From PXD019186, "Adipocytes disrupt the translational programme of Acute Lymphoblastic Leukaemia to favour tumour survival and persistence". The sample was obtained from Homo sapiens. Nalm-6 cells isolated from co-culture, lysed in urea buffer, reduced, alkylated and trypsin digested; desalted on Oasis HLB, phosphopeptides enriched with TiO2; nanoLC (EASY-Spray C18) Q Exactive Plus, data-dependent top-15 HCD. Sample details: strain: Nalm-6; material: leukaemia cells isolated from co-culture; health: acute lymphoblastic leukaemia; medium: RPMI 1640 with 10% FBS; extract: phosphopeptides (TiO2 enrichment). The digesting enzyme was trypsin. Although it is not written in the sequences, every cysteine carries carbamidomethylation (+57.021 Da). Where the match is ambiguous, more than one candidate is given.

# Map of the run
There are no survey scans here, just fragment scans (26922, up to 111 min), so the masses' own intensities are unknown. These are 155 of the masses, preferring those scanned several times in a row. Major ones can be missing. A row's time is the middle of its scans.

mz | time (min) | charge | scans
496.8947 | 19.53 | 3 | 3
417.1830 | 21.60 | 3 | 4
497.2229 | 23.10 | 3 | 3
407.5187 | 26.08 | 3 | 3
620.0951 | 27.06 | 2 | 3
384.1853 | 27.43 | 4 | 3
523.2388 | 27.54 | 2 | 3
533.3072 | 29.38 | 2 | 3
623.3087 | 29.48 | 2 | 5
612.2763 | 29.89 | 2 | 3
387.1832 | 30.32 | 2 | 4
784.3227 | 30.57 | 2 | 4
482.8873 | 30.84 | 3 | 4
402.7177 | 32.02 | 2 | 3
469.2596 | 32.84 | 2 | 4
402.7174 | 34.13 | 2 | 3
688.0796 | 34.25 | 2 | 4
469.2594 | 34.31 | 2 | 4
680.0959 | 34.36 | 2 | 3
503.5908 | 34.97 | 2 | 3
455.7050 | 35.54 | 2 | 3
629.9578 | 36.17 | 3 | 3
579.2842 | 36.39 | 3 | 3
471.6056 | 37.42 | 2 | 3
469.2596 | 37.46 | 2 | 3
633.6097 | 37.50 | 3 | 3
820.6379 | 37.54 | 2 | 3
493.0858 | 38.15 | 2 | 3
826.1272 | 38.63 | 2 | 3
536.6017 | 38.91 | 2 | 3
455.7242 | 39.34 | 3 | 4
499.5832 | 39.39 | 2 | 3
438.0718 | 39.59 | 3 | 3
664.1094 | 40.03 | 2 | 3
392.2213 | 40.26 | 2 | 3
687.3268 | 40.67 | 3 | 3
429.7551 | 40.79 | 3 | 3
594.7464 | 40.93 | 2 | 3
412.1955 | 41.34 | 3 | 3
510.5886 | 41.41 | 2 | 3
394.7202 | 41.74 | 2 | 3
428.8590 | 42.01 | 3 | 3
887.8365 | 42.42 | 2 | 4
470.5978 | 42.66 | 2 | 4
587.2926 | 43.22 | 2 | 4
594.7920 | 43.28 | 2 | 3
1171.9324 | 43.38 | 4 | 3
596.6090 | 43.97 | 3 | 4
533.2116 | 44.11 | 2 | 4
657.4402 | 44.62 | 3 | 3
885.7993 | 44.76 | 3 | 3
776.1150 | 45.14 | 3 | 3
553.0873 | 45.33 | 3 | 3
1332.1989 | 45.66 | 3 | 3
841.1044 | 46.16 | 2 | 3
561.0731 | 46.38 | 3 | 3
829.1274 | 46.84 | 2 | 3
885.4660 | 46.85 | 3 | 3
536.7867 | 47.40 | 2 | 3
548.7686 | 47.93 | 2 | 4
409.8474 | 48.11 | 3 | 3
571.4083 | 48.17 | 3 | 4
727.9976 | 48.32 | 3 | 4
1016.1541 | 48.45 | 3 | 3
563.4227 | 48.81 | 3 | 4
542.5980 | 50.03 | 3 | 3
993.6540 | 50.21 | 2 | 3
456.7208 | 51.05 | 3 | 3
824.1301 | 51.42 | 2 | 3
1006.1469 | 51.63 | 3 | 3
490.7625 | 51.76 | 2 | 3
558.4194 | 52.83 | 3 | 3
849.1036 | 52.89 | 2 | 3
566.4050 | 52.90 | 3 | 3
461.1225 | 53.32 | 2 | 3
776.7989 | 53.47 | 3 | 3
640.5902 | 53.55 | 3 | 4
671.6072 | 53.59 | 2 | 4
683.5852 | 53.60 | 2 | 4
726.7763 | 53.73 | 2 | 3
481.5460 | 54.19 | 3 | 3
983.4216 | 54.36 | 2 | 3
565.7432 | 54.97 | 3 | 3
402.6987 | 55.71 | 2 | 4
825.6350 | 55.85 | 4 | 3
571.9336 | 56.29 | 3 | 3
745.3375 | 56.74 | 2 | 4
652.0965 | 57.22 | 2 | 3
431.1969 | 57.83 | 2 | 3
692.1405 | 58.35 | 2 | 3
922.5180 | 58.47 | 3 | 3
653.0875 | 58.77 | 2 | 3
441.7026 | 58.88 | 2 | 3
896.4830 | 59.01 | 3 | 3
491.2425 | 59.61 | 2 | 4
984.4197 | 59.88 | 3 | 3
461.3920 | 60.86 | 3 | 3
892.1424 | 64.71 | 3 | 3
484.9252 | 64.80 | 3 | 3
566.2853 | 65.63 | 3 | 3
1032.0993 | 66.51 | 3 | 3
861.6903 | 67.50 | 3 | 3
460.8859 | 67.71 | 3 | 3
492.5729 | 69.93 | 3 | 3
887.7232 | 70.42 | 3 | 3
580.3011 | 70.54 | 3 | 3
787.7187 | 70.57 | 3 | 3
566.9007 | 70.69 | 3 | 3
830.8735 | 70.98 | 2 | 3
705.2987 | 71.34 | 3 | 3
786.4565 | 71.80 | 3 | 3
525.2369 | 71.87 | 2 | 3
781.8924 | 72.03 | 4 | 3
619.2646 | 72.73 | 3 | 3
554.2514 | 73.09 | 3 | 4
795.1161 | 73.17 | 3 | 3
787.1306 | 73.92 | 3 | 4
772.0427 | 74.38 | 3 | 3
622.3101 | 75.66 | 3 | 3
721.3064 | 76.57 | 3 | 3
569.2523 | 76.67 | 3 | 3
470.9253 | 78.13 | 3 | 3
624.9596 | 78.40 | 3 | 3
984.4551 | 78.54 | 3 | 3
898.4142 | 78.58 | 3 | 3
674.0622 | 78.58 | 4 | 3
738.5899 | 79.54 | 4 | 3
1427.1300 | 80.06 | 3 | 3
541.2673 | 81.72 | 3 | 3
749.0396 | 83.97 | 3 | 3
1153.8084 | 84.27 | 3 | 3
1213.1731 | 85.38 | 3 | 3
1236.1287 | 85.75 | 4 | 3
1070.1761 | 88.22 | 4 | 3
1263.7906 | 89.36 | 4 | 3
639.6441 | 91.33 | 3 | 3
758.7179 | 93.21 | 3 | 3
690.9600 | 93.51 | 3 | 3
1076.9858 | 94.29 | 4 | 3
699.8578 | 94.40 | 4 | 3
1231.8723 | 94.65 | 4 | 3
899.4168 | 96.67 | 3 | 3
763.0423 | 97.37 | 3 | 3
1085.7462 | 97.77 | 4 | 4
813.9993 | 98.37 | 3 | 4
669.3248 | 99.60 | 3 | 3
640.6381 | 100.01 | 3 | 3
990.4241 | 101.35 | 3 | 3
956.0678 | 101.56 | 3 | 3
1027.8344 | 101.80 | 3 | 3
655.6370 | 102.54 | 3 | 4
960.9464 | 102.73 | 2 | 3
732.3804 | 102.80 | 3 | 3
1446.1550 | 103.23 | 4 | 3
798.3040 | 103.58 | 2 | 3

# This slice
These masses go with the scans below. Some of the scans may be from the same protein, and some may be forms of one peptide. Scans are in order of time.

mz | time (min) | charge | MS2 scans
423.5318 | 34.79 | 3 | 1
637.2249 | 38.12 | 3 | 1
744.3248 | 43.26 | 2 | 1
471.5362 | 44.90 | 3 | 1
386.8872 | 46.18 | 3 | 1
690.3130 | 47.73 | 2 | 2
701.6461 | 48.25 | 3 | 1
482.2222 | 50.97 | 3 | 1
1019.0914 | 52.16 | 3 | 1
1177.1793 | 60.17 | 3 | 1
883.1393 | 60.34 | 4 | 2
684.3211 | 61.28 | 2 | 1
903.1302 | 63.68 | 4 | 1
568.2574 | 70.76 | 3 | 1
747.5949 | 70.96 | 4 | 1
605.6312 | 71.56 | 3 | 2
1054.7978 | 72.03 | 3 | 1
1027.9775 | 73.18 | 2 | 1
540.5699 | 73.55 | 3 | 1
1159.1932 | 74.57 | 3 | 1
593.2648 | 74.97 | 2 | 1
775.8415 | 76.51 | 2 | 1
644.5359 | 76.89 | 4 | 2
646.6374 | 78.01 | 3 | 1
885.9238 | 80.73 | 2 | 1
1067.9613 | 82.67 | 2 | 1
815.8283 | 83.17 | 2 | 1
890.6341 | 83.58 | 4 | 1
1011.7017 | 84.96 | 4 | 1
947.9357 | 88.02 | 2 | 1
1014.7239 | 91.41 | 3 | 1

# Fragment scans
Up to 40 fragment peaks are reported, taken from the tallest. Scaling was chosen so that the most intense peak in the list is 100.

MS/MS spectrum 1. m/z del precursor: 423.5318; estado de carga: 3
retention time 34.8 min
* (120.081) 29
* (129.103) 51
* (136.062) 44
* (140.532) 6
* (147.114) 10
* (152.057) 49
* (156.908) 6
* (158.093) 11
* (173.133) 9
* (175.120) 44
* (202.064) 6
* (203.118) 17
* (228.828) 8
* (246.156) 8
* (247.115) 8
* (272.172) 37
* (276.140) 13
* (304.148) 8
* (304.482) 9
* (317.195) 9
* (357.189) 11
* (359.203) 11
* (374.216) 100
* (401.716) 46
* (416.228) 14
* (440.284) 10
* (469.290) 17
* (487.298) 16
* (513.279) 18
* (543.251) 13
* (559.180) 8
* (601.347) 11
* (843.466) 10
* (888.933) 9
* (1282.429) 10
Candidate: KM(ox)S(ph)PQNIGAAR
Reliability: confident, 99%
Alternatives: none in contention
Fragment assignments: 158.093 is y1-NH3+ | 175.120 is y1+ | 246.156 is y2+ | 276.140 is b2+ | 317.195 is y3+ | 357.189 is y4-NH3+ | 374.216 is y4+ | 487.298 is y5+ | 601.347 is y6+

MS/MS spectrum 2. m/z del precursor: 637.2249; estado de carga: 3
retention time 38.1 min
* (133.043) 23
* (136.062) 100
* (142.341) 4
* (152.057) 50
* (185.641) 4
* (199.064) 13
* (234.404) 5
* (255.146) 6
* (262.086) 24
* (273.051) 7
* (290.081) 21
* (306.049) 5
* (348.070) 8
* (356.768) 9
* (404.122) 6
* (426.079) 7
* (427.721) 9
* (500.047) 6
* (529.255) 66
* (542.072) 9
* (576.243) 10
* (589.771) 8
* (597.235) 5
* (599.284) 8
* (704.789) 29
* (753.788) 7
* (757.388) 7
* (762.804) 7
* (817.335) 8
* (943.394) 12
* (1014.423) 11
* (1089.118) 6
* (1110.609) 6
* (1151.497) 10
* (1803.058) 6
Candidate: CENPCHAGS(ph)CQPCPR
Reliability: confident, 99%
Alternatives: none in contention
Fragment assignments: 133.043 is a1+ | 255.146 is y2-NH3+ | 262.086 is a2+ | 290.081 is b2+ | 404.122 is b3+ | 529.255 is y4+ | 576.243 is y10-H3PO4++ | 704.789 is y12-H3PO4++ | 753.788 is y12++ | 817.335 is y6+ | 943.394 is y8-H3PO4+ | 1014.423 is y9-H3PO4+ | 1151.497 is y10-H3PO4+

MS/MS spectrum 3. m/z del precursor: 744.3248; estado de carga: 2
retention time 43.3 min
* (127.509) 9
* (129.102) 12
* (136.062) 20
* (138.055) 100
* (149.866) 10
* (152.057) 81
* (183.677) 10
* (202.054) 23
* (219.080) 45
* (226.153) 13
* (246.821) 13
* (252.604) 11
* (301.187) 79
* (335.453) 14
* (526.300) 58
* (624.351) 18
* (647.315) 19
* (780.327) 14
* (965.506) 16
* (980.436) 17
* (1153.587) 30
Candidate: AM(ox)STTSISS(ph)PQPGK
Reliability: possible, 60%
Alternatives: AM(ox)STTSIS(ph)SPQPGK, unlikely, 25%
Fragment assignments under the best match: 129.102 is y1-H2O+ | 219.080 is b2+ | 301.187 is y3+ | 526.300 is y5+ | 780.327 is y7+ | 980.436 is y9+

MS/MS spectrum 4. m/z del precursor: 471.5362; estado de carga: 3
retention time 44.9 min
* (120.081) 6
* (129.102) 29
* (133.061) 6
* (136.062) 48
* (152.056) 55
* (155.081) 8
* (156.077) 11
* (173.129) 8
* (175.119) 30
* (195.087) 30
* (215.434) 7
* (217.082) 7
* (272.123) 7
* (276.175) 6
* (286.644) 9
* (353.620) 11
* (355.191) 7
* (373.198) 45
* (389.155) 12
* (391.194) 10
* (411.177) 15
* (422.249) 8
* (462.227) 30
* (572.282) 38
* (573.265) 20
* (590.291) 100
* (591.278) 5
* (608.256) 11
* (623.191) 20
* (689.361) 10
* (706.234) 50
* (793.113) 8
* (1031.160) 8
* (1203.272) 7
Candidate: HGS(ph)FNTVQASER
Reliability: confident, 98%
Alternatives: none in contention
Fragment assignments: 120.081 is imm(F) | 175.119 is y1+ | 195.087 is b2+ | 217.082 is int(SE) | 286.644 is y5-H2O++ | 353.620 is b6-H2O++ | 391.194 is y3+ | 411.177 is b4-H3PO4+ | 462.227 is y4+ | 572.282 is y5-H2O+ | 573.265 is y5-NH3+ | 590.291 is y5+ | 623.191 is b5+ | 689.361 is y6+ | 706.234 is b6-H2O+

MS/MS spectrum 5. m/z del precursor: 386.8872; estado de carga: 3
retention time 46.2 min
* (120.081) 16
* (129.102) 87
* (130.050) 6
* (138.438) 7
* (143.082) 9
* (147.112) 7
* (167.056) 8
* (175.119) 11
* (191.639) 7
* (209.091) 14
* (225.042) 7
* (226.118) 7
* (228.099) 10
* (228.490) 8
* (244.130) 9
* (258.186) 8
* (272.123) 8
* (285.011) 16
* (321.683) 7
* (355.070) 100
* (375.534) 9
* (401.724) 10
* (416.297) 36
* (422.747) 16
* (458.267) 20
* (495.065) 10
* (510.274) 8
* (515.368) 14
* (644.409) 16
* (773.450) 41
Candidate: KDITAALAAER
Reliability: likely, 70%
Alternatives: none in contention
Fragment assignments: 175.119 is y1+ | 226.118 is b2-H2O+ | 244.130 is b2+ | 401.724 is y8++ | 458.267 is b4+

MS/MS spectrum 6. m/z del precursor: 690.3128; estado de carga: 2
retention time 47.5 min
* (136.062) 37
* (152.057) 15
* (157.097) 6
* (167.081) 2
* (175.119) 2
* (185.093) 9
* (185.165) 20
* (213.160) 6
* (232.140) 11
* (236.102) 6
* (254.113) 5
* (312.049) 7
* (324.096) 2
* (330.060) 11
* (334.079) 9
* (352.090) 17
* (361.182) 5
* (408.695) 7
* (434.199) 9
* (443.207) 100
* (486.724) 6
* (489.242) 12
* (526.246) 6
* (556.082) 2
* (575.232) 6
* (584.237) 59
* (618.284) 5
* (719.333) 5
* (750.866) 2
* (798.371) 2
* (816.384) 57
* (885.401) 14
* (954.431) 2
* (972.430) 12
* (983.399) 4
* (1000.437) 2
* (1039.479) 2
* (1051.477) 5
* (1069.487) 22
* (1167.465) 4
Candidate: IVPSS(ph)PTEQEGR
Reliability: confident, 99%
Alternatives: none in contention
Fragment assignments: 157.097 is int(PS-CO) | 167.081 is int(PS-H2O) | 175.119 is y1+ | 185.093 is int(PS) | 185.165 is a2+ | 213.160 is b2+ | 232.140 is y2+ | 334.079 is int(PSS(ph)-H2O) | 352.090 is int(PSS(ph)) | 361.182 is y3+ | 408.695 is y7++ | 443.207 is y8-H3PO4++ | 486.724 is y9-H3PO4++ | 489.242 is y4+ | 575.232 is y10-H2O++ | 584.237 is y10++ | 618.284 is y5+ | 719.333 is y6+ | 798.371 is y7-H2O+ | 816.384 is y7+ | 885.401 is y8-H3PO4+ | 972.430 is y9-H3PO4+ | 1069.487 is y10-H3PO4+ | 1167.465 is y10+

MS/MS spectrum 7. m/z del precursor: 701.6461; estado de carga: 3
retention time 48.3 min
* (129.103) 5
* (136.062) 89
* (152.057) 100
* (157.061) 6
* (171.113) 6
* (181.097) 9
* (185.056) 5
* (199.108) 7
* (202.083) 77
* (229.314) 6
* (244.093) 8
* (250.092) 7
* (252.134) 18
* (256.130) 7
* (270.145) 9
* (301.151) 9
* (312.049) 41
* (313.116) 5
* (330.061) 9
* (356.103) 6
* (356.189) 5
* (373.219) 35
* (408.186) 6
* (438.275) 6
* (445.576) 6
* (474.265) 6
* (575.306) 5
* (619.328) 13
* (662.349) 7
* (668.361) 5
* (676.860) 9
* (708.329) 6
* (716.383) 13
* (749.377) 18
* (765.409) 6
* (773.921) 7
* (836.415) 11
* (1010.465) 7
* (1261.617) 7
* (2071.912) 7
Candidate: SNVSS(ph)PATPTASSSSSTTPTR
Reliability: possible, 40%
Alternatives: SNVSSPAT(ph)PTASSSSSTTPTR, unlikely, 20%; SNVS(ph)SPATPTASSSSSTTPTR, unlikely, 10%; SNVSSPATPT(ph)ASSSSSTTPTR, unlikely, 10%
Fragment assignments under the best match: 185.056 is b2-NH3+ | 202.083 is b2+ | 252.134 is int(PAT-H2O) | 270.145 is int(PAT) | 301.151 is b3+ | 356.189 is y3-NH3+ | 373.219 is y3+ | 474.265 is y4+ | 575.306 is y5+ | 662.349 is y6+ | 749.377 is y7+ | 836.415 is y8+ | 1010.465 is y10+ | 1261.617 is y13-H2O+

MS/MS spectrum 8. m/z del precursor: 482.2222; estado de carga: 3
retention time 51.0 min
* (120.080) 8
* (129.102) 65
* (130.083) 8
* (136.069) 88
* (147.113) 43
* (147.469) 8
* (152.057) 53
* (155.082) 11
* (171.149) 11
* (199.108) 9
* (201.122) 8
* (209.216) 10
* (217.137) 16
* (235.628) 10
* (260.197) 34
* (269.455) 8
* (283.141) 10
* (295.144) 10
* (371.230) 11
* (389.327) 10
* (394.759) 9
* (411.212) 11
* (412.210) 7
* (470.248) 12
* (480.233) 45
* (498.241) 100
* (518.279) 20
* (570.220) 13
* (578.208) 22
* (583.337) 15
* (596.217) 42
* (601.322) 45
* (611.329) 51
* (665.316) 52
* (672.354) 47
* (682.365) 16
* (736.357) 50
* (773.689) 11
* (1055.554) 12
Candidate: S(ph)RQGSLAM(ox)EELK
Reliability: probable, 95%
Alternatives: none in contention
Fragment assignments: 129.102 is y1-H2O+ | 147.113 is y1+ | 201.122 is int(SL) | 260.197 is y2+ | 371.230 is y3-H2O+ | 411.212 is b4-H3PO4+ | 498.241 is b5-H3PO4+ | 518.279 is y4+ | 578.208 is b5-H2O+ | 596.217 is b5+ | 601.322 is y5-CH4SO+ | 611.329 is b6-H3PO4+ | 665.316 is y5+ | 672.354 is y6-CH4SO+ | 682.365 is b7-H3PO4+ | 736.357 is y6+

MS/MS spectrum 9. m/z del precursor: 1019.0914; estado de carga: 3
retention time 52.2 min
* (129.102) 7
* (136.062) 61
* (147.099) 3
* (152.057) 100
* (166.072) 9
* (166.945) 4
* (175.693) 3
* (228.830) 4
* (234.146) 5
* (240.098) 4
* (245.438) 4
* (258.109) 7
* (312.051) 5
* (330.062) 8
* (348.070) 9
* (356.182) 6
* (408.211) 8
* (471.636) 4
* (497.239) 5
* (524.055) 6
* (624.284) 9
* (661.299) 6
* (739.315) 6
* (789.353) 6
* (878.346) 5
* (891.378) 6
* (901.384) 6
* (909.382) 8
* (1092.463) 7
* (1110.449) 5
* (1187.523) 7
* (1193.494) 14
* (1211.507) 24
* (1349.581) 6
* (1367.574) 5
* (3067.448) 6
Candidate: SKENMAQESSIQEQGVTSNTS(ph)DSESSSK
Reliability: possible, 45%
Alternatives: SKENMAQESSIQEQGVTSNT(ph)SDSESSSK, unlikely, 30%; SKENMAQESSIQEQGVTS(ph)NTSDSESSSK, unlikely, 10%
Fragment assignments under the best match: 129.102 is y1-H2O+ | 234.146 is y2+ | 408.211 is y4+ | 624.284 is y6+ | 661.299 is b6+ | 739.315 is y7+ | 789.353 is b7+ | 901.384 is b8-NH3+ | 909.382 is y9-H3PO4+ | 1092.463 is b10+ | 1110.449 is y11-H3PO4+ | 1187.523 is b11-H2O+ | 1211.507 is y12-H3PO4+ | 1367.574 is y14-H3PO4+

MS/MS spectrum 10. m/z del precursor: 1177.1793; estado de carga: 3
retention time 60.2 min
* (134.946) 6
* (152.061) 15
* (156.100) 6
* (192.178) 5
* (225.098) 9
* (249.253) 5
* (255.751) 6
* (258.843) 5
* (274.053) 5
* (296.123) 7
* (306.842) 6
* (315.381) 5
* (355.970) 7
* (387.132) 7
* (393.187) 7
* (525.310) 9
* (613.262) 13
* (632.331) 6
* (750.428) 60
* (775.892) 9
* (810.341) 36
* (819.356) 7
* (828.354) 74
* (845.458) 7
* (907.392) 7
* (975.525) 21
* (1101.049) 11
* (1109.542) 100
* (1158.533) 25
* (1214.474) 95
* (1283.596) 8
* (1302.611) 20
Candidate: HSSVSDSQPCEPPSVGTEYSQGAS(ph)PQPQHQLK
Reliability: likely, 65%
Alternatives: HSSVSDSQPCEPPSVGTEYS(ph)QGASPQPQHQLK, unlikely, 15%; HSSVSDSQPCEPPS(ph)VGTEYSQGASPQPQHQLK, unlikely, 5%
Fragment assignments under the best match: 225.098 is b2+ | 387.132 is int(PCE) | 393.187 is b4-H2O+ | 525.310 is y4+ | 613.262 is b6+ | 750.428 is y6+ | 775.892 is y14-H3PO4++ | 810.341 is b8-H2O+ | 828.354 is b8+ | 907.392 is b9-H2O+ | 975.525 is y8+ | 1109.542 is y21-H3PO4++ | 1158.533 is y21++ | 1214.474 is b11+ | 1302.611 is y24-H3PO4++

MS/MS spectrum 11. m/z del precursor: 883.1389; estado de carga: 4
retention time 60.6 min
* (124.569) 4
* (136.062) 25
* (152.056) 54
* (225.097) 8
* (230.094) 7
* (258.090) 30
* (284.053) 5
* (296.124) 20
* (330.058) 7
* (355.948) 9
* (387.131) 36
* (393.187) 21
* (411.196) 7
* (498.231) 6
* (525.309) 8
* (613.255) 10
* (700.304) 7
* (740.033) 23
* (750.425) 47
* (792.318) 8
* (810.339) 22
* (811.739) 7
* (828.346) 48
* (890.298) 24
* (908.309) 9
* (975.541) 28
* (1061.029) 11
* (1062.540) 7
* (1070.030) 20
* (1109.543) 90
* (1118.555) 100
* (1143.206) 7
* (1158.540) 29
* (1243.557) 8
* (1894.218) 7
Candidate: HSSVSDSQPCEPPSVGTEYSQGAS(ph)PQPQHQLK
Reliability: possible, 55%
Alternatives: HSSVSDSQPCEPPSVGTEYS(ph)QGASPQPQHQLK, unlikely, 10%; HSSVSDSQPCEPPS(ph)VGTEYSQGASPQPQHQLK, unlikely, 10%; HSSVSDS(ph)QPCEPPSVGTEYSQGASPQPQHQLK, unlikely, 5%
Fragment assignments under the best match: 225.097 is b2+ | 230.094 is int(PC-CO) | 258.090 is int(PC) | 387.131 is int(PCE) | 393.187 is b4-H2O+ | 411.196 is b4+ | 498.231 is b5+ | 525.309 is y4+ | 613.255 is b6+ | 750.425 is y6+ | 810.339 is b8-H2O+ | 828.346 is b8+ | 975.541 is y8+ | 1061.029 is y20-H3PO4++ | 1109.543 is y21-H3PO4++ | 1158.540 is y21++

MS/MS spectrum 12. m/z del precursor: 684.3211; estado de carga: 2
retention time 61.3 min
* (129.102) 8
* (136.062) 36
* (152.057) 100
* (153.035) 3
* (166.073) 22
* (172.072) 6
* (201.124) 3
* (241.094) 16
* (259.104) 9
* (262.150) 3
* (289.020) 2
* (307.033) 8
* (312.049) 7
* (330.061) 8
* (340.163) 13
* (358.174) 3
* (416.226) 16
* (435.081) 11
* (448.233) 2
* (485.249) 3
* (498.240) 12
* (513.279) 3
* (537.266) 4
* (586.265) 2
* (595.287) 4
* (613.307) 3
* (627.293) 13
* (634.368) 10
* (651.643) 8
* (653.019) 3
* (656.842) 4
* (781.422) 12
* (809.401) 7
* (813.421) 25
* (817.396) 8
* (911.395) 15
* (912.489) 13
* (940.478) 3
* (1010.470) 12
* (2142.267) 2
Candidate: NGSVVSLQS(ph)PGSR
Reliability: confident, 98%
Alternatives: none in contention
Fragment assignments: 172.072 is b2+ | 241.094 is b3-H2O+ | 259.104 is b3+ | 262.150 is y2+ | 340.163 is b4-H2O+ | 358.174 is b4+ | 416.226 is y4+ | 485.249 is y5-H3PO4+ | 613.307 is y6-H3PO4+ | 627.293 is y12++ | 813.421 is y8-H3PO4+ | 911.395 is y8+ | 912.489 is y9-H3PO4+ | 1010.470 is y9+

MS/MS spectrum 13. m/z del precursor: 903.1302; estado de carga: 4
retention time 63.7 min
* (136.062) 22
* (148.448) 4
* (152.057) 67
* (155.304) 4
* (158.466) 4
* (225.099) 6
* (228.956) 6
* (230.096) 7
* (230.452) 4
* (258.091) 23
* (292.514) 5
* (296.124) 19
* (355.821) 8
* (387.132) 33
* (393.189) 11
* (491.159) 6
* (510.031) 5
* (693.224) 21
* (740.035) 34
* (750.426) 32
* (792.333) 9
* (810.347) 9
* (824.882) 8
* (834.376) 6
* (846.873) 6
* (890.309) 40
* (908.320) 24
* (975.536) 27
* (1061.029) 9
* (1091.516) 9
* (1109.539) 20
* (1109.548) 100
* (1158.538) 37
Candidate: HSS(ph)VSDSQPCEPPSVGTEYSQGAS(ph)PQPQHQLK
Reliability: possible, 45%
Alternatives: HSSVS(ph)DSQPCEPPSVGTEYSQGAS(ph)PQPQHQLK, unlikely, 15%; HS(ph)SVSDSQPCEPPSVGTEYSQGAS(ph)PQPQHQLK, unlikely, 10%; HSS(ph)VSDSQPCEPPSVGTEYS(ph)QGASPQPQHQLK, unlikely, 5%
Fragment assignments under the best match: 225.099 is b2+ | 230.096 is int(PC-CO) | 258.091 is int(PC) | 387.132 is int(PCE) | 393.189 is b4-H3PO4+ | 491.159 is b4+ | 693.224 is b6+ | 750.426 is y6+ | 810.347 is b8-H3PO4+ | 824.882 is y14++ | 890.309 is b8-H2O+ | 908.320 is b8+ | 975.536 is y8+ | 1061.029 is y20-H3PO4++ | 1109.548 is y21-H3PO4++ | 1158.538 is y21++

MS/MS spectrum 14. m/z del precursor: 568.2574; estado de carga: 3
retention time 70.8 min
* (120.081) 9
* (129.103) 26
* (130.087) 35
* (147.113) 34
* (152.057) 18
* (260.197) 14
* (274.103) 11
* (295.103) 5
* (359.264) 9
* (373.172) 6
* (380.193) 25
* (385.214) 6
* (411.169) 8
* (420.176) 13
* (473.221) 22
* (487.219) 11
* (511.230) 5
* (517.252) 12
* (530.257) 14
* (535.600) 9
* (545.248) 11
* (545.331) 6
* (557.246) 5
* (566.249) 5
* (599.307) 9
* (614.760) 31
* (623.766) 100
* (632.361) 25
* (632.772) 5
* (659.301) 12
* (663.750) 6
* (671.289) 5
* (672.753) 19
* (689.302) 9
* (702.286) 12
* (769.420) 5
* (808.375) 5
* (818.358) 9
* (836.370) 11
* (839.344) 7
Candidate: (pyro)-QNS(ph)LHGSFHSADVLK
Reliability: probable, 95%
Alternatives: none in contention
Fragment assignments: 120.081 is imm(F) | 129.103 is y1-H2O+ | 130.087 is y1-NH3+ | 147.113 is y1+ | 260.197 is y2+ | 274.103 is int(SAD) | 295.103 is b3-H3PO4+ | 359.264 is y3+ | 373.172 is int(SADV) | 385.214 is y7++ | 487.219 is b9-H3PO4++ | 535.600 is parent-H3PO4+++ | 545.248 is b5-H3PO4+ | 545.331 is y5+ | 566.249 is b11-H3PO4++ | 599.307 is y11++ | 623.766 is b12-H3PO4++ | 632.361 is y6+ | 663.750 is b12-H2O++ | 672.753 is b12++ | 689.302 is b7-H3PO4+ | 769.420 is y7+ | 836.370 is b8-H3PO4+

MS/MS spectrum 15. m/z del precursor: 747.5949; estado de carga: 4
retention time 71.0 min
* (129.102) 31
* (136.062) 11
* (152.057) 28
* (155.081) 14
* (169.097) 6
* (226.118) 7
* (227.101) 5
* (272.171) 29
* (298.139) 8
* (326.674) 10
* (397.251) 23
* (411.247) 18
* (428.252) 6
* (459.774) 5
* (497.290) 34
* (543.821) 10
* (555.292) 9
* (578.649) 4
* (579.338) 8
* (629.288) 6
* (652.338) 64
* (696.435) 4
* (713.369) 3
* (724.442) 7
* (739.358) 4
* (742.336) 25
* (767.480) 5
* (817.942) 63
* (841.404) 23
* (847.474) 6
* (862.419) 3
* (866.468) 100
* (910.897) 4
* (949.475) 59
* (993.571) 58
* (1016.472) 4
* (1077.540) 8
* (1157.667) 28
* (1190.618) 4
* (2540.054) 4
Candidate: (ac)-ADANKAEVPGATGGDS(ph)PHLQPAEPPGEPR
Reliability: probable, 85%
Alternatives: none in contention
Fragment assignments: 226.118 is int(PGA) | 272.171 is y2+ | 298.139 is int(PAE) | 326.674 is y6++ | 428.252 is int(KAEV) | 555.292 is y5+ | 652.338 is y6+ | 742.336 is b7+ | 841.404 is b8+ | 910.897 is y17++ | 949.475 is y9+ | 1077.540 is y10+ | 1190.618 is y11+

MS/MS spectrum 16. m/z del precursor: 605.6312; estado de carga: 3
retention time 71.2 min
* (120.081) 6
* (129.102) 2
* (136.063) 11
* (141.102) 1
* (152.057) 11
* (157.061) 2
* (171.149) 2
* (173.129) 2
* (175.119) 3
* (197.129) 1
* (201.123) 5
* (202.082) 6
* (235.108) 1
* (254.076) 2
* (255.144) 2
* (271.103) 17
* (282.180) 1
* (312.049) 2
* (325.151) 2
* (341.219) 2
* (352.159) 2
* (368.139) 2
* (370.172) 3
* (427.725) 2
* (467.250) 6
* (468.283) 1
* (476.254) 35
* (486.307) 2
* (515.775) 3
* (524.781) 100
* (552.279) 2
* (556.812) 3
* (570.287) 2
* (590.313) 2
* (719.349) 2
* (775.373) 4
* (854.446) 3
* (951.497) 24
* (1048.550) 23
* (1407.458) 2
Candidate: SNS(ph)VSLVPPGSSHTLPR
Reliability: likely, 70%
Alternatives: SNSVS(ph)LVPPGSSHTLPR, unlikely, 25%
Fragment assignments under the best match: 173.129 is int(SL-CO) | 175.119 is y1+ | 197.129 is int(VP) | 201.123 is int(SL) | 202.082 is b2+ | 255.144 is y2-NH3+ | 271.103 is b3-H3PO4+ | 370.172 is b4-H3PO4+ | 427.725 is y8++ | 467.250 is y9-H2O++ | 476.254 is y9++ | 486.307 is y4+ | 515.775 is y10-H2O++ | 524.781 is y10++ | 570.287 is b6-H3PO4+ | 854.446 is y8+ | 951.497 is y9+ | 1048.550 is y10+

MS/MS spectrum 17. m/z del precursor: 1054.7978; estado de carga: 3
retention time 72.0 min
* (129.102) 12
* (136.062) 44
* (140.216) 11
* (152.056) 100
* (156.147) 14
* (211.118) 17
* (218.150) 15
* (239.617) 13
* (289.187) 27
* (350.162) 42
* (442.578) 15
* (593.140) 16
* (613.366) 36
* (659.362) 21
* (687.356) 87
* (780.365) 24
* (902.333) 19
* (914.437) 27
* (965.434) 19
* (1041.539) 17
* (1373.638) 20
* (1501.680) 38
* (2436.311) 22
Candidate: ARPSQFPEQSSSAQQN(deam)GS(ph)VSDIS(ph)PVQAAK
Reliability: likely, 75%
Alternatives: none in contention
Fragment assignments: 129.102 is y1-H2O+ | 211.118 is b2-NH3+ | 218.150 is y2+ | 289.187 is y3+ | 613.366 is y6+ | 659.362 is a6+ | 687.356 is b6+ | 780.365 is y7+ | 1373.638 is b13+

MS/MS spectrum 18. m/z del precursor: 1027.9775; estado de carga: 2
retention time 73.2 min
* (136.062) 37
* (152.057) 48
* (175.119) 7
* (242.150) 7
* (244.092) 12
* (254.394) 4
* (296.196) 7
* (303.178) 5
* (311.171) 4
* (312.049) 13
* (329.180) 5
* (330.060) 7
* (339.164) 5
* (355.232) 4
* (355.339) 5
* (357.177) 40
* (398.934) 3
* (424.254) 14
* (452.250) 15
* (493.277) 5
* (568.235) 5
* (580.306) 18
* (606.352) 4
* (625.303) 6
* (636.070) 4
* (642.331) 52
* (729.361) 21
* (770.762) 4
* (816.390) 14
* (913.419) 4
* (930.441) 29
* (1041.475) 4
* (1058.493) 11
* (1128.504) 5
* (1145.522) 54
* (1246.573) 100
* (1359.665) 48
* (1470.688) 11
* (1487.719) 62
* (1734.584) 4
Candidate: SSS(ph)LIQLTSQNSSPNQQR
Reliability: likely, 70%
Alternatives: S(ph)SSLIQLTSQNSSPNQQR, unlikely, 20%; SS(ph)SLIQLTSQNSSPNQQR, unlikely, 10%
Fragment assignments under the best match: 175.119 is y1+ | 242.150 is int(IQ) | 244.092 is b3-H3PO4+ | 303.178 is y2+ | 355.232 is int(LIQ) | 357.177 is b4-H3PO4+ | 568.235 is b5+ | 625.303 is y5-NH3+ | 642.331 is y5+ | 729.361 is y6+ | 816.390 is y7+ | 913.419 is y8-NH3+ | 930.441 is y8+ | 1041.475 is y9-NH3+ | 1058.493 is y9+ | 1128.504 is y10-NH3+ | 1145.522 is y10+ | 1246.573 is y11+ | 1359.665 is y12+ | 1470.688 is y13-NH3+ | 1487.719 is y13+

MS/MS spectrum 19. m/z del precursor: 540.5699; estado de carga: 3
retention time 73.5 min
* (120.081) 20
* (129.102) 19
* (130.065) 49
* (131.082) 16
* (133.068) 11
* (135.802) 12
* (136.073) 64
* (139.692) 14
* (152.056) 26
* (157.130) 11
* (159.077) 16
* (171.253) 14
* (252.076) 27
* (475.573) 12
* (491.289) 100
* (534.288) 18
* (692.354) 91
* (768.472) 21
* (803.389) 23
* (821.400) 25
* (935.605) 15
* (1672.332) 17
Candidate: SASSS(ph)WLEGTSTQAK
Reliability: unlikely, 30%
Alternatives: SASS(ph)SWLEGTSTQAK, unlikely, 30%; SAS(ph)SSWLEGTSTQAK, unlikely, 25%
Fragment assignments under the best match: 129.102 is y1-H2O+ | 131.082 is a2+ | 159.077 is b2+ | 534.288 is y5+ | 692.354 is y7+ | 803.389 is y8-H2O+ | 821.400 is y8+

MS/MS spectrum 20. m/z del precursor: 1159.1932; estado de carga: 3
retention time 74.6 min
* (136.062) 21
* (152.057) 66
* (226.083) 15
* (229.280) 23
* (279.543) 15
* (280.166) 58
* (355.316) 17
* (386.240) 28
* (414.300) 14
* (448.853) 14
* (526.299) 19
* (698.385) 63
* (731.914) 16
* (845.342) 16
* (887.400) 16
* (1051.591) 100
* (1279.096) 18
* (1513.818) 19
Candidate: unidentified

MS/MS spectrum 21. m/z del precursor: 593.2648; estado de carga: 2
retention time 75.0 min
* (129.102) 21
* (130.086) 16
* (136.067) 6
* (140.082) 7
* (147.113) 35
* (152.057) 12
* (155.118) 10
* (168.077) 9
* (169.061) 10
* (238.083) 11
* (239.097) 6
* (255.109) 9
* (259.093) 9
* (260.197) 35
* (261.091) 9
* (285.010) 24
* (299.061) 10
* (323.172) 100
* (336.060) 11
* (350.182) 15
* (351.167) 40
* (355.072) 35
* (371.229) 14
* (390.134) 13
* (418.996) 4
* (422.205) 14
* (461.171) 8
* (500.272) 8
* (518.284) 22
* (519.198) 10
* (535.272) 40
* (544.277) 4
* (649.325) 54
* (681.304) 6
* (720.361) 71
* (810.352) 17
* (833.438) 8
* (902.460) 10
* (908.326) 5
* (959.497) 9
Compared with scan 8, this peptide measures about 259.13 Da lighter. The peaks in common include that scan's y1+, y2+ and y4+.
Candidate: QGS(ph)LAMEELK
Reliability: confident, 99%
Alternatives: none in contention
Fragment assignments: 129.102 is y1-H2O+ | 130.086 is y1-NH3+ | 147.113 is y1+ | 168.077 is b2-H2O+ | 169.061 is b2-NH3+ | 255.109 is b3-H3PO4+ | 259.093 is int(EE) | 260.197 is y2+ | 261.091 is int(ME) | 336.060 is b3-NH3+ | 371.229 is y3-H2O+ | 390.134 is int(MEE) | 461.171 is int(AMEE) | 500.272 is y4-H2O+ | 518.284 is y4+ | 519.198 is b5-H2O+ | 544.277 is parent-H3PO4++ | 649.325 is y5+ | 720.361 is y6+ | 833.438 is y7+ | 902.460 is y8-H3PO4+ | 908.326 is b8-H2O+ | 959.497 is y9-H3PO4+

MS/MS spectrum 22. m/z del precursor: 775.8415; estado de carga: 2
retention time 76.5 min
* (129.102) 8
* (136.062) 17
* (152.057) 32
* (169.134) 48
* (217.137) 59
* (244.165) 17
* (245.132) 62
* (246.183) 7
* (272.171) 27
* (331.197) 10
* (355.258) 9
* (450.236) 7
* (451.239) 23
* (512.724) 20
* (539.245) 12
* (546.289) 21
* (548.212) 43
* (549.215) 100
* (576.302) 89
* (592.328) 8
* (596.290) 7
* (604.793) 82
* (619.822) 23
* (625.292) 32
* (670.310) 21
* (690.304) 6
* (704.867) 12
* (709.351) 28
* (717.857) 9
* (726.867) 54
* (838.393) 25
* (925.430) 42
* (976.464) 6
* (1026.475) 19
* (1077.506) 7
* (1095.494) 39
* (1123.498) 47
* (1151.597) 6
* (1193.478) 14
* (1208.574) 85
Candidate: LMLS(ph)TSEYSQSPK
Reliability: confident, 99%
Alternatives: none in contention
Fragment assignments: 129.102 is y1-H2O+ | 217.137 is a2+ | 244.165 is y2+ | 245.132 is b2+ | 331.197 is y3+ | 546.289 is y5+ | 604.793 is y11-H3PO4++ | 670.310 is y12-H3PO4++ | 709.351 is y6+ | 838.393 is y7+ | 925.430 is y8+ | 1026.475 is y9+ | 1095.494 is y10-H3PO4+ | 1193.478 is y10+ | 1208.574 is y11-H3PO4+

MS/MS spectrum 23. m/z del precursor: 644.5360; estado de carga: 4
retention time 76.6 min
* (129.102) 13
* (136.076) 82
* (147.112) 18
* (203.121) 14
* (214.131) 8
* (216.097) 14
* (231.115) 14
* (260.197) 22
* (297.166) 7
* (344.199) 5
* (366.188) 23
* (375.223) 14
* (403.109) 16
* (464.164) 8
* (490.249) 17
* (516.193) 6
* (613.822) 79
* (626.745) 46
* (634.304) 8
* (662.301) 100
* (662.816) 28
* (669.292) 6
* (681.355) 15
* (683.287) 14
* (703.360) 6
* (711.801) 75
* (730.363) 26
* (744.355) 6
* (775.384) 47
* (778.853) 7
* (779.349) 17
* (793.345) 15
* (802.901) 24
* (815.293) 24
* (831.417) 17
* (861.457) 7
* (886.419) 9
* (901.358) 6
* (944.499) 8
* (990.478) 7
Candidate: RGT(ph)S(ph)PRPPEGGLGYSQLGDDDLK
Reliability: confident, 99%
Alternatives: none in contention
Fragment assignments: 129.102 is y1-H2O+ | 136.076 is imm(Y) | 147.112 is y1+ | 214.131 is b2+ | 216.097 is int(SQ) | 260.197 is y2+ | 297.166 is b3-H3PO4+ | 375.223 is y3+ | 403.109 is int(GDDD) | 464.164 is b4-H3PO4+ | 490.249 is y4+ | 626.745 is b11++ | 634.304 is b12-H3PO4++ | 662.301 is y6+ | 662.816 is b13-H3PO4++ | 683.287 is b12++ | 711.801 is b13++ | 744.355 is b14-H3PO4++ | 775.384 is y7+ | 793.345 is b14++ | 815.293 is b6+ | 886.419 is y8-NH3+ | 990.478 is y9+

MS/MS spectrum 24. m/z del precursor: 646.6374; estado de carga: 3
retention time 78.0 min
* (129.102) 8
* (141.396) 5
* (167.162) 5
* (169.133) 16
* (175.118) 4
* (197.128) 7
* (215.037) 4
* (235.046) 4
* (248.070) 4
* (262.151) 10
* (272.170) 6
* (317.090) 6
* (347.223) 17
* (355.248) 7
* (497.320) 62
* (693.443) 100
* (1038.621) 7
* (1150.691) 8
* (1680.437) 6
Candidate: SCS(ph)MNQLSSGIPVPKPR
Reliability: possible, 60%
Alternatives: S(ph)CSMNQLSSGIPVPKPR, unlikely, 15%; SCSMNQLS(ph)SGIPVPKPR, unlikely, 5%; SCSMNQLSS(ph)GIPVPKPR, unlikely, 5%
Fragment assignments under the best match: 169.133 is int(PV-CO) | 175.118 is y1+ | 197.128 is int(PV) | 248.070 is b2+ | 272.170 is y2+ | 317.090 is b3-H3PO4+ | 347.223 is y6++ | 497.320 is y4+ | 693.443 is y6+ | 1150.691 is y11+

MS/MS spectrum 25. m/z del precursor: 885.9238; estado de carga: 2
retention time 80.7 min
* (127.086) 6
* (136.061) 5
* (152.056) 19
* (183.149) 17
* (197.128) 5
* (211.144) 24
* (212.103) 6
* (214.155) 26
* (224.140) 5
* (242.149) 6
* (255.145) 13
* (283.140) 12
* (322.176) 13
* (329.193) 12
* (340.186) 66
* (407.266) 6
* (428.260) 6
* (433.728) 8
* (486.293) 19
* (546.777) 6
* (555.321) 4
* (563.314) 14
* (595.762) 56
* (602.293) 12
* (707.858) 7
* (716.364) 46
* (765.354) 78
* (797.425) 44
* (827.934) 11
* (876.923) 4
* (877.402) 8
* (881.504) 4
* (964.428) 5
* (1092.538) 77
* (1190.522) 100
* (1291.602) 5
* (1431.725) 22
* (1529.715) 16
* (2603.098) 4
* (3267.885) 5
Candidate: no confident match

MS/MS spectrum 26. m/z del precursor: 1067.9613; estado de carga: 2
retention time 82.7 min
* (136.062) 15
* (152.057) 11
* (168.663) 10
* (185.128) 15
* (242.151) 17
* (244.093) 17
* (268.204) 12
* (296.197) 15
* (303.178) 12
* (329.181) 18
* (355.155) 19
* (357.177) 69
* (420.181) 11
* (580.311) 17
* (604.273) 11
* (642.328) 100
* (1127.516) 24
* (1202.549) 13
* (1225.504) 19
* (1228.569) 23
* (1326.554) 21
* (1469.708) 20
Candidate: SSS(ph)LIQLTSQNSS(ph)PNQQR
Reliability: possible, 40%
Alternatives: SS(ph)SLIQLTSQNSS(ph)PNQQR, unlikely, 25%; S(ph)SSLIQLTSQNSS(ph)PNQQR, unlikely, 10%
Fragment assignments under the best match: 242.151 is int(IQ) | 244.093 is b3-H3PO4+ | 303.178 is y2+ | 357.177 is b4-H3PO4+ | 642.328 is y5+ | 1127.516 is y10-H3PO4+ | 1225.504 is y10+ | 1228.569 is y11-H3PO4+ | 1326.554 is y11+ | 1469.708 is y13-H3PO4+

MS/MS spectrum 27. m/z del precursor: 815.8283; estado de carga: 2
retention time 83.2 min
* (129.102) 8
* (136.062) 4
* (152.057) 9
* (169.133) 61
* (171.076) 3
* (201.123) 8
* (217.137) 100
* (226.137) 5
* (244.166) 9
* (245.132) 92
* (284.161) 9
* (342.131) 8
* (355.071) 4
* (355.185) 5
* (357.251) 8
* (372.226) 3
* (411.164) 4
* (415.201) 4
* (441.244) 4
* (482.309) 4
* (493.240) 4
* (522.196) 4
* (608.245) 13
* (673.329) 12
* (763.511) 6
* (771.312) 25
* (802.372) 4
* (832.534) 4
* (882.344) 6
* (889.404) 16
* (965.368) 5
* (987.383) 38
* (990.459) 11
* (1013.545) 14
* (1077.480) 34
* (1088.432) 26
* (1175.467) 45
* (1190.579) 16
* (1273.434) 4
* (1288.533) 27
Against scan 22, the neutral mass is about 79.97 Da heavier. Recurring here: that scan's b2+ and y2+. Moved by the same mass: that scan's y3+ to 411.164, y10+ to 1273.434.
Candidate: LMLSTSEYS(ph)QS(ph)PK
Reliability: probable, 95%
Alternatives: none in contention
Fragment assignments: 129.102 is y1-H2O+ | 201.123 is int(LS) | 217.137 is a2+ | 244.166 is y2+ | 245.132 is b2+ | 411.164 is y3+ | 441.244 is y4-H3PO4+ | 522.196 is y4-NH3+ | 608.245 is y5-H3PO4+ | 771.312 is y6-H3PO4+ | 987.383 is y8-H3PO4+ | 1088.432 is y9-H3PO4+ | 1175.467 is y10-H3PO4+ | 1273.434 is y10+ | 1288.533 is y11-H3PO4+

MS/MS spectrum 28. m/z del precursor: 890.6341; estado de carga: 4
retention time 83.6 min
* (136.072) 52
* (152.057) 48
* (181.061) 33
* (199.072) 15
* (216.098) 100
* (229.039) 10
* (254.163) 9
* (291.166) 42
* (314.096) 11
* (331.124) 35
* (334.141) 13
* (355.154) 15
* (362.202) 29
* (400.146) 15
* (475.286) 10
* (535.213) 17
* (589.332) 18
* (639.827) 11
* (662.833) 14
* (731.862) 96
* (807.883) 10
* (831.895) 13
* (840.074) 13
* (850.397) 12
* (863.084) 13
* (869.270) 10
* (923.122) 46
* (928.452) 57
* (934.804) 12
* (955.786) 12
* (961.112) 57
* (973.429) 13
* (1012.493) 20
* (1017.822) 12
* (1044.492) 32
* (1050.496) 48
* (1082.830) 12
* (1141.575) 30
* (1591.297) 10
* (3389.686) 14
Candidate: SQDSYPVS(ph)PRPFSSPSMS(ph)PSHGMNIHNLASGK
Reliability: unlikely, 35%
Alternatives: SQDSYPVSPRPFSS(ph)PSMS(ph)PSHGMNIHNLASGK, unlikely, 30%; SQDSYPVSPRPFS(ph)SPSMS(ph)PSHGMNIHNLASGK, unlikely, 10%; SQDSYPVSPRPFSSPS(ph)MS(ph)PSHGMNIHNLASGK, unlikely, 5%
Fragment assignments under the best match: 199.072 is b2-NH3+ | 216.098 is b2+ | 254.163 is int(PR) | 291.166 is y3+ | 314.096 is b3-NH3+ | 331.124 is b3+ | 362.202 is y4+ | 400.146 is b4-H2O+ | 475.286 is y5+ | 589.332 is y6+ | 639.827 is y12++ | 731.862 is y14++ | 807.883 is b15-H3PO4++ | 831.895 is y16-H3PO4++ | 1141.575 is y11+

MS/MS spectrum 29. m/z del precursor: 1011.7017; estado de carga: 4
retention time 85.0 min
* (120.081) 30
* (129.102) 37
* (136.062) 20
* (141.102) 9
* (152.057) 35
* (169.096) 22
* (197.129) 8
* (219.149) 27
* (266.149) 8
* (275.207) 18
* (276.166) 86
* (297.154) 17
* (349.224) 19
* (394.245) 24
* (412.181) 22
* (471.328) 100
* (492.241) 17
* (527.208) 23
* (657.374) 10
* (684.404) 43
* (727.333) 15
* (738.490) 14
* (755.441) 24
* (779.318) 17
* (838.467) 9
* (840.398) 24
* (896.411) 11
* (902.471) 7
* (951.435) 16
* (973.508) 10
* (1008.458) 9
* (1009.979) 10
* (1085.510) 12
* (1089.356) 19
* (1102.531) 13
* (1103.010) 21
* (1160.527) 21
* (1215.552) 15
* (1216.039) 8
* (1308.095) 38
Candidate: FVPAENDSILMNPAQDGEVQLS(ph)QNDDKTKGDDTDTR
Reliability: possible, 55%
Alternatives: none in contention
Fragment assignments: 120.081 is imm(F) | 219.149 is a2+ | 276.166 is y2+ | 297.154 is int(PAQ) | 412.181 is int(PAEN) | 492.241 is y4+ | 527.208 is int(PAEND) | 779.318 is y7+ | 1008.458 is y9+ | 1308.095 is y24-H3PO4++

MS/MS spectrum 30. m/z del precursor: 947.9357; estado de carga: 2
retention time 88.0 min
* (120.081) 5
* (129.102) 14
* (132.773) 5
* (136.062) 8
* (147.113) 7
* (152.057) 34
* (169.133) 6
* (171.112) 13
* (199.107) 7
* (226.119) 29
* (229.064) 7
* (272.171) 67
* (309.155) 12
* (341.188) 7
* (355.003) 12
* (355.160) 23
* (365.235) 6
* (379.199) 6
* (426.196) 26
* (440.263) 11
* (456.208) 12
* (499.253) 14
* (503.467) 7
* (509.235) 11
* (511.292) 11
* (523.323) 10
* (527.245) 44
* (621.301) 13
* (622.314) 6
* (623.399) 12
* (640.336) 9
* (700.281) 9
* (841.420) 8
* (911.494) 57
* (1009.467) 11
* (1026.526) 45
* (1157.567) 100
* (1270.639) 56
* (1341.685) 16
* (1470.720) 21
Candidate: TPQEAIMDGTEIAVS(ph)PR
Reliability: confident, 99%
Alternatives: none in contention
Fragment assignments: 171.112 is a2+ | 199.107 is b2+ | 226.119 is int(PQ) | 272.171 is y2+ | 309.155 is b3-H2O+ | 355.160 is int(PQE) | 426.196 is int(PQEA) | 440.263 is y4-H3PO4+ | 456.208 is b4+ | 499.253 is a5+ | 509.235 is b5-H2O+ | 511.292 is y5-H3PO4+ | 527.245 is b5+ | 622.314 is b6-H2O+ | 911.494 is y9-H3PO4+ | 1009.467 is y9+ | 1026.526 is y10-H3PO4+ | 1157.567 is y11-H3PO4+ | 1270.639 is y12-H3PO4+ | 1341.685 is y13-H3PO4+ | 1470.720 is y14-H3PO4+

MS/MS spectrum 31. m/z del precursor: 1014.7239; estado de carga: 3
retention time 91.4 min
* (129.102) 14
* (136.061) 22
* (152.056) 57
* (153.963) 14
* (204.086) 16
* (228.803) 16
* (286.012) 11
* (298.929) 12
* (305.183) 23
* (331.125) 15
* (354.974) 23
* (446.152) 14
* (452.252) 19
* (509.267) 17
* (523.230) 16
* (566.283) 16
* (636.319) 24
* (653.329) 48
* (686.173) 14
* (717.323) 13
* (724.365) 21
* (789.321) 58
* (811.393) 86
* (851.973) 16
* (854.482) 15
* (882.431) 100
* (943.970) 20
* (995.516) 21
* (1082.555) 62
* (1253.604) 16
Candidate: DSQDAS(ph)AEQS(ph)DHDDEVASLASASGGFGTK
Reliability: likely, 80%
Alternatives: none in contention
Fragment assignments: 129.102 is y1-H2O+ | 305.183 is y3+ | 331.125 is b3+ | 446.152 is b4+ | 452.252 is y4+ | 509.267 is y5+ | 653.329 is y7+ | 724.365 is y8+ | 811.393 is y9+ | 882.431 is y10+ | 995.516 is y11+ | 1082.555 is y12+

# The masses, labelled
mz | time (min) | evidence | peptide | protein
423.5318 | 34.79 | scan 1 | KM(ox)S(ph)PQNIGAAR | ARID5B
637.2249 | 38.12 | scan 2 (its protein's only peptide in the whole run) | CENPCHAGS(ph)CQPCPR | NFXL1 (rests on one peptide)
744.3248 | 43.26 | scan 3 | AM(ox)STTSISS(ph)PQPGK (site uncertain) | DBNL
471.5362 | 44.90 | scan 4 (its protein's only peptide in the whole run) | HGS(ph)FNTVQASER | E2F7 (rests on one peptide)
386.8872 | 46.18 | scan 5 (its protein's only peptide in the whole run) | KDITAALAAER (uncertain) | DNM1, if the peptide is right (rests on one peptide)
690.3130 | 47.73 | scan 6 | IVPSS(ph)PTEQEGR | TP53BP1
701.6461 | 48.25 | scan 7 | SNVSS(ph)PATPTASSSSSTTPTR (only a guess) | TP53BP1, if the peptide is right
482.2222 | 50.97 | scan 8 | S(ph)RQGSLAM(ox)EELK | SPN
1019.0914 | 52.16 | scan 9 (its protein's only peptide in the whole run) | SKENMAQESSIQEQGVTSNTS(ph)DSESSSK (site uncertain) | DLG3 (or a close relative) (rests on one peptide)
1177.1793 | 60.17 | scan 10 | HSSVSDSQPCEPPSVGTEYSQGAS(ph)PQPQHQLK (site uncertain) | CUX1
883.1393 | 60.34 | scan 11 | HSSVSDSQPCEPPSVGTEYSQGAS(ph)PQPQHQLK (site uncertain) | CUX1
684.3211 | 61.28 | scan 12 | NGSVVSLQS(ph)PGSR | RFX7
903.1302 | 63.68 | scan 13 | HSS(ph)VSDSQPCEPPSVGTEYSQGAS(ph)PQPQHQLK (only a guess) | CUX1, if the peptide is right
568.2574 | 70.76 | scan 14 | (pyro)-QNS(ph)LHGSFHSADVLK | BMP2K
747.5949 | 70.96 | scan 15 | (ac)-ADANKAEVPGATGGDS(ph)PHLQPAEPPGEPR | MYEF2
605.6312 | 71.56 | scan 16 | SNS(ph)VSLVPPGSSHTLPR (site uncertain) | RICTOR
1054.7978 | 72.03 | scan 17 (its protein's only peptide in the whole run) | ARPSQFPEQSSSAQQN(deam)GS(ph)VSDIS(ph)PVQAAK (uncertain) | KIF2A, if the peptide is right (rests on one peptide)
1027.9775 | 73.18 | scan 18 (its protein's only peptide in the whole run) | SSS(ph)LIQLTSQNSSPNQQR (site uncertain) | CPSF4 (rests on one peptide)
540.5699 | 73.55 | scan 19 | SASSS(ph)WLEGTSTQAK (site uncertain) | PPP1R12C
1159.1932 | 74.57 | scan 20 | not assigned | -
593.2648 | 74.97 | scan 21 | QGS(ph)LAMEELK | SPN
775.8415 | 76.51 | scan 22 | LMLS(ph)TSEYSQSPK | TP53BP1
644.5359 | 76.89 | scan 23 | RGT(ph)S(ph)PRPPEGGLGYSQLGDDDLK | CDK11A (or a close relative)
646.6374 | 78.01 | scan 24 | SCS(ph)MNQLSSGIPVPKPR (site uncertain) | STIM2
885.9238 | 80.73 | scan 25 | not assigned | -
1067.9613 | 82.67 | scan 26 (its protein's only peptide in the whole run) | SSS(ph)LIQLTSQNSS(ph)PNQQR (only a guess) | CPSF4, if the peptide is right (rests on one peptide)
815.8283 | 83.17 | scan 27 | LMLSTSEYS(ph)QS(ph)PK | TP53BP1
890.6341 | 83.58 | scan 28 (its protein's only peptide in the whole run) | SQDSYPVS(ph)PRPFSSPSMS(ph)PSHGMNIHNLASGK (only a guess) | RANBP9, if the peptide is right (rests on one peptide)
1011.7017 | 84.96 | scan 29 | FVPAENDSILMNPAQDGEVQLS(ph)QNDDKTKGDDTDTR (uncertain) | TP53BP1, if the peptide is right
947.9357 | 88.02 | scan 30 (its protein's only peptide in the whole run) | TPQEAIMDGTEIAVS(ph)PR | RING1 (rests on one peptide)
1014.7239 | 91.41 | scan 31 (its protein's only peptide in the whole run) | DSQDAS(ph)AEQS(ph)DHDDEVASLASASGGFGTK (uncertain) | EDC4, if the peptide is right (rests on one peptide)

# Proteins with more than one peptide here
- Scans 6, 22 and 27: 2 peptides of TP53-binding protein 1 (TP53BP1, Q12888). These scans cover residues 376-387 and 515-527 of its 1972 residues. Scans 7 and 29 may belong here too.
- Scans 8 and 21: 2 peptides of Leukosialin (SPN, P16150). These scans cover residues 351-362 of its 400 residues.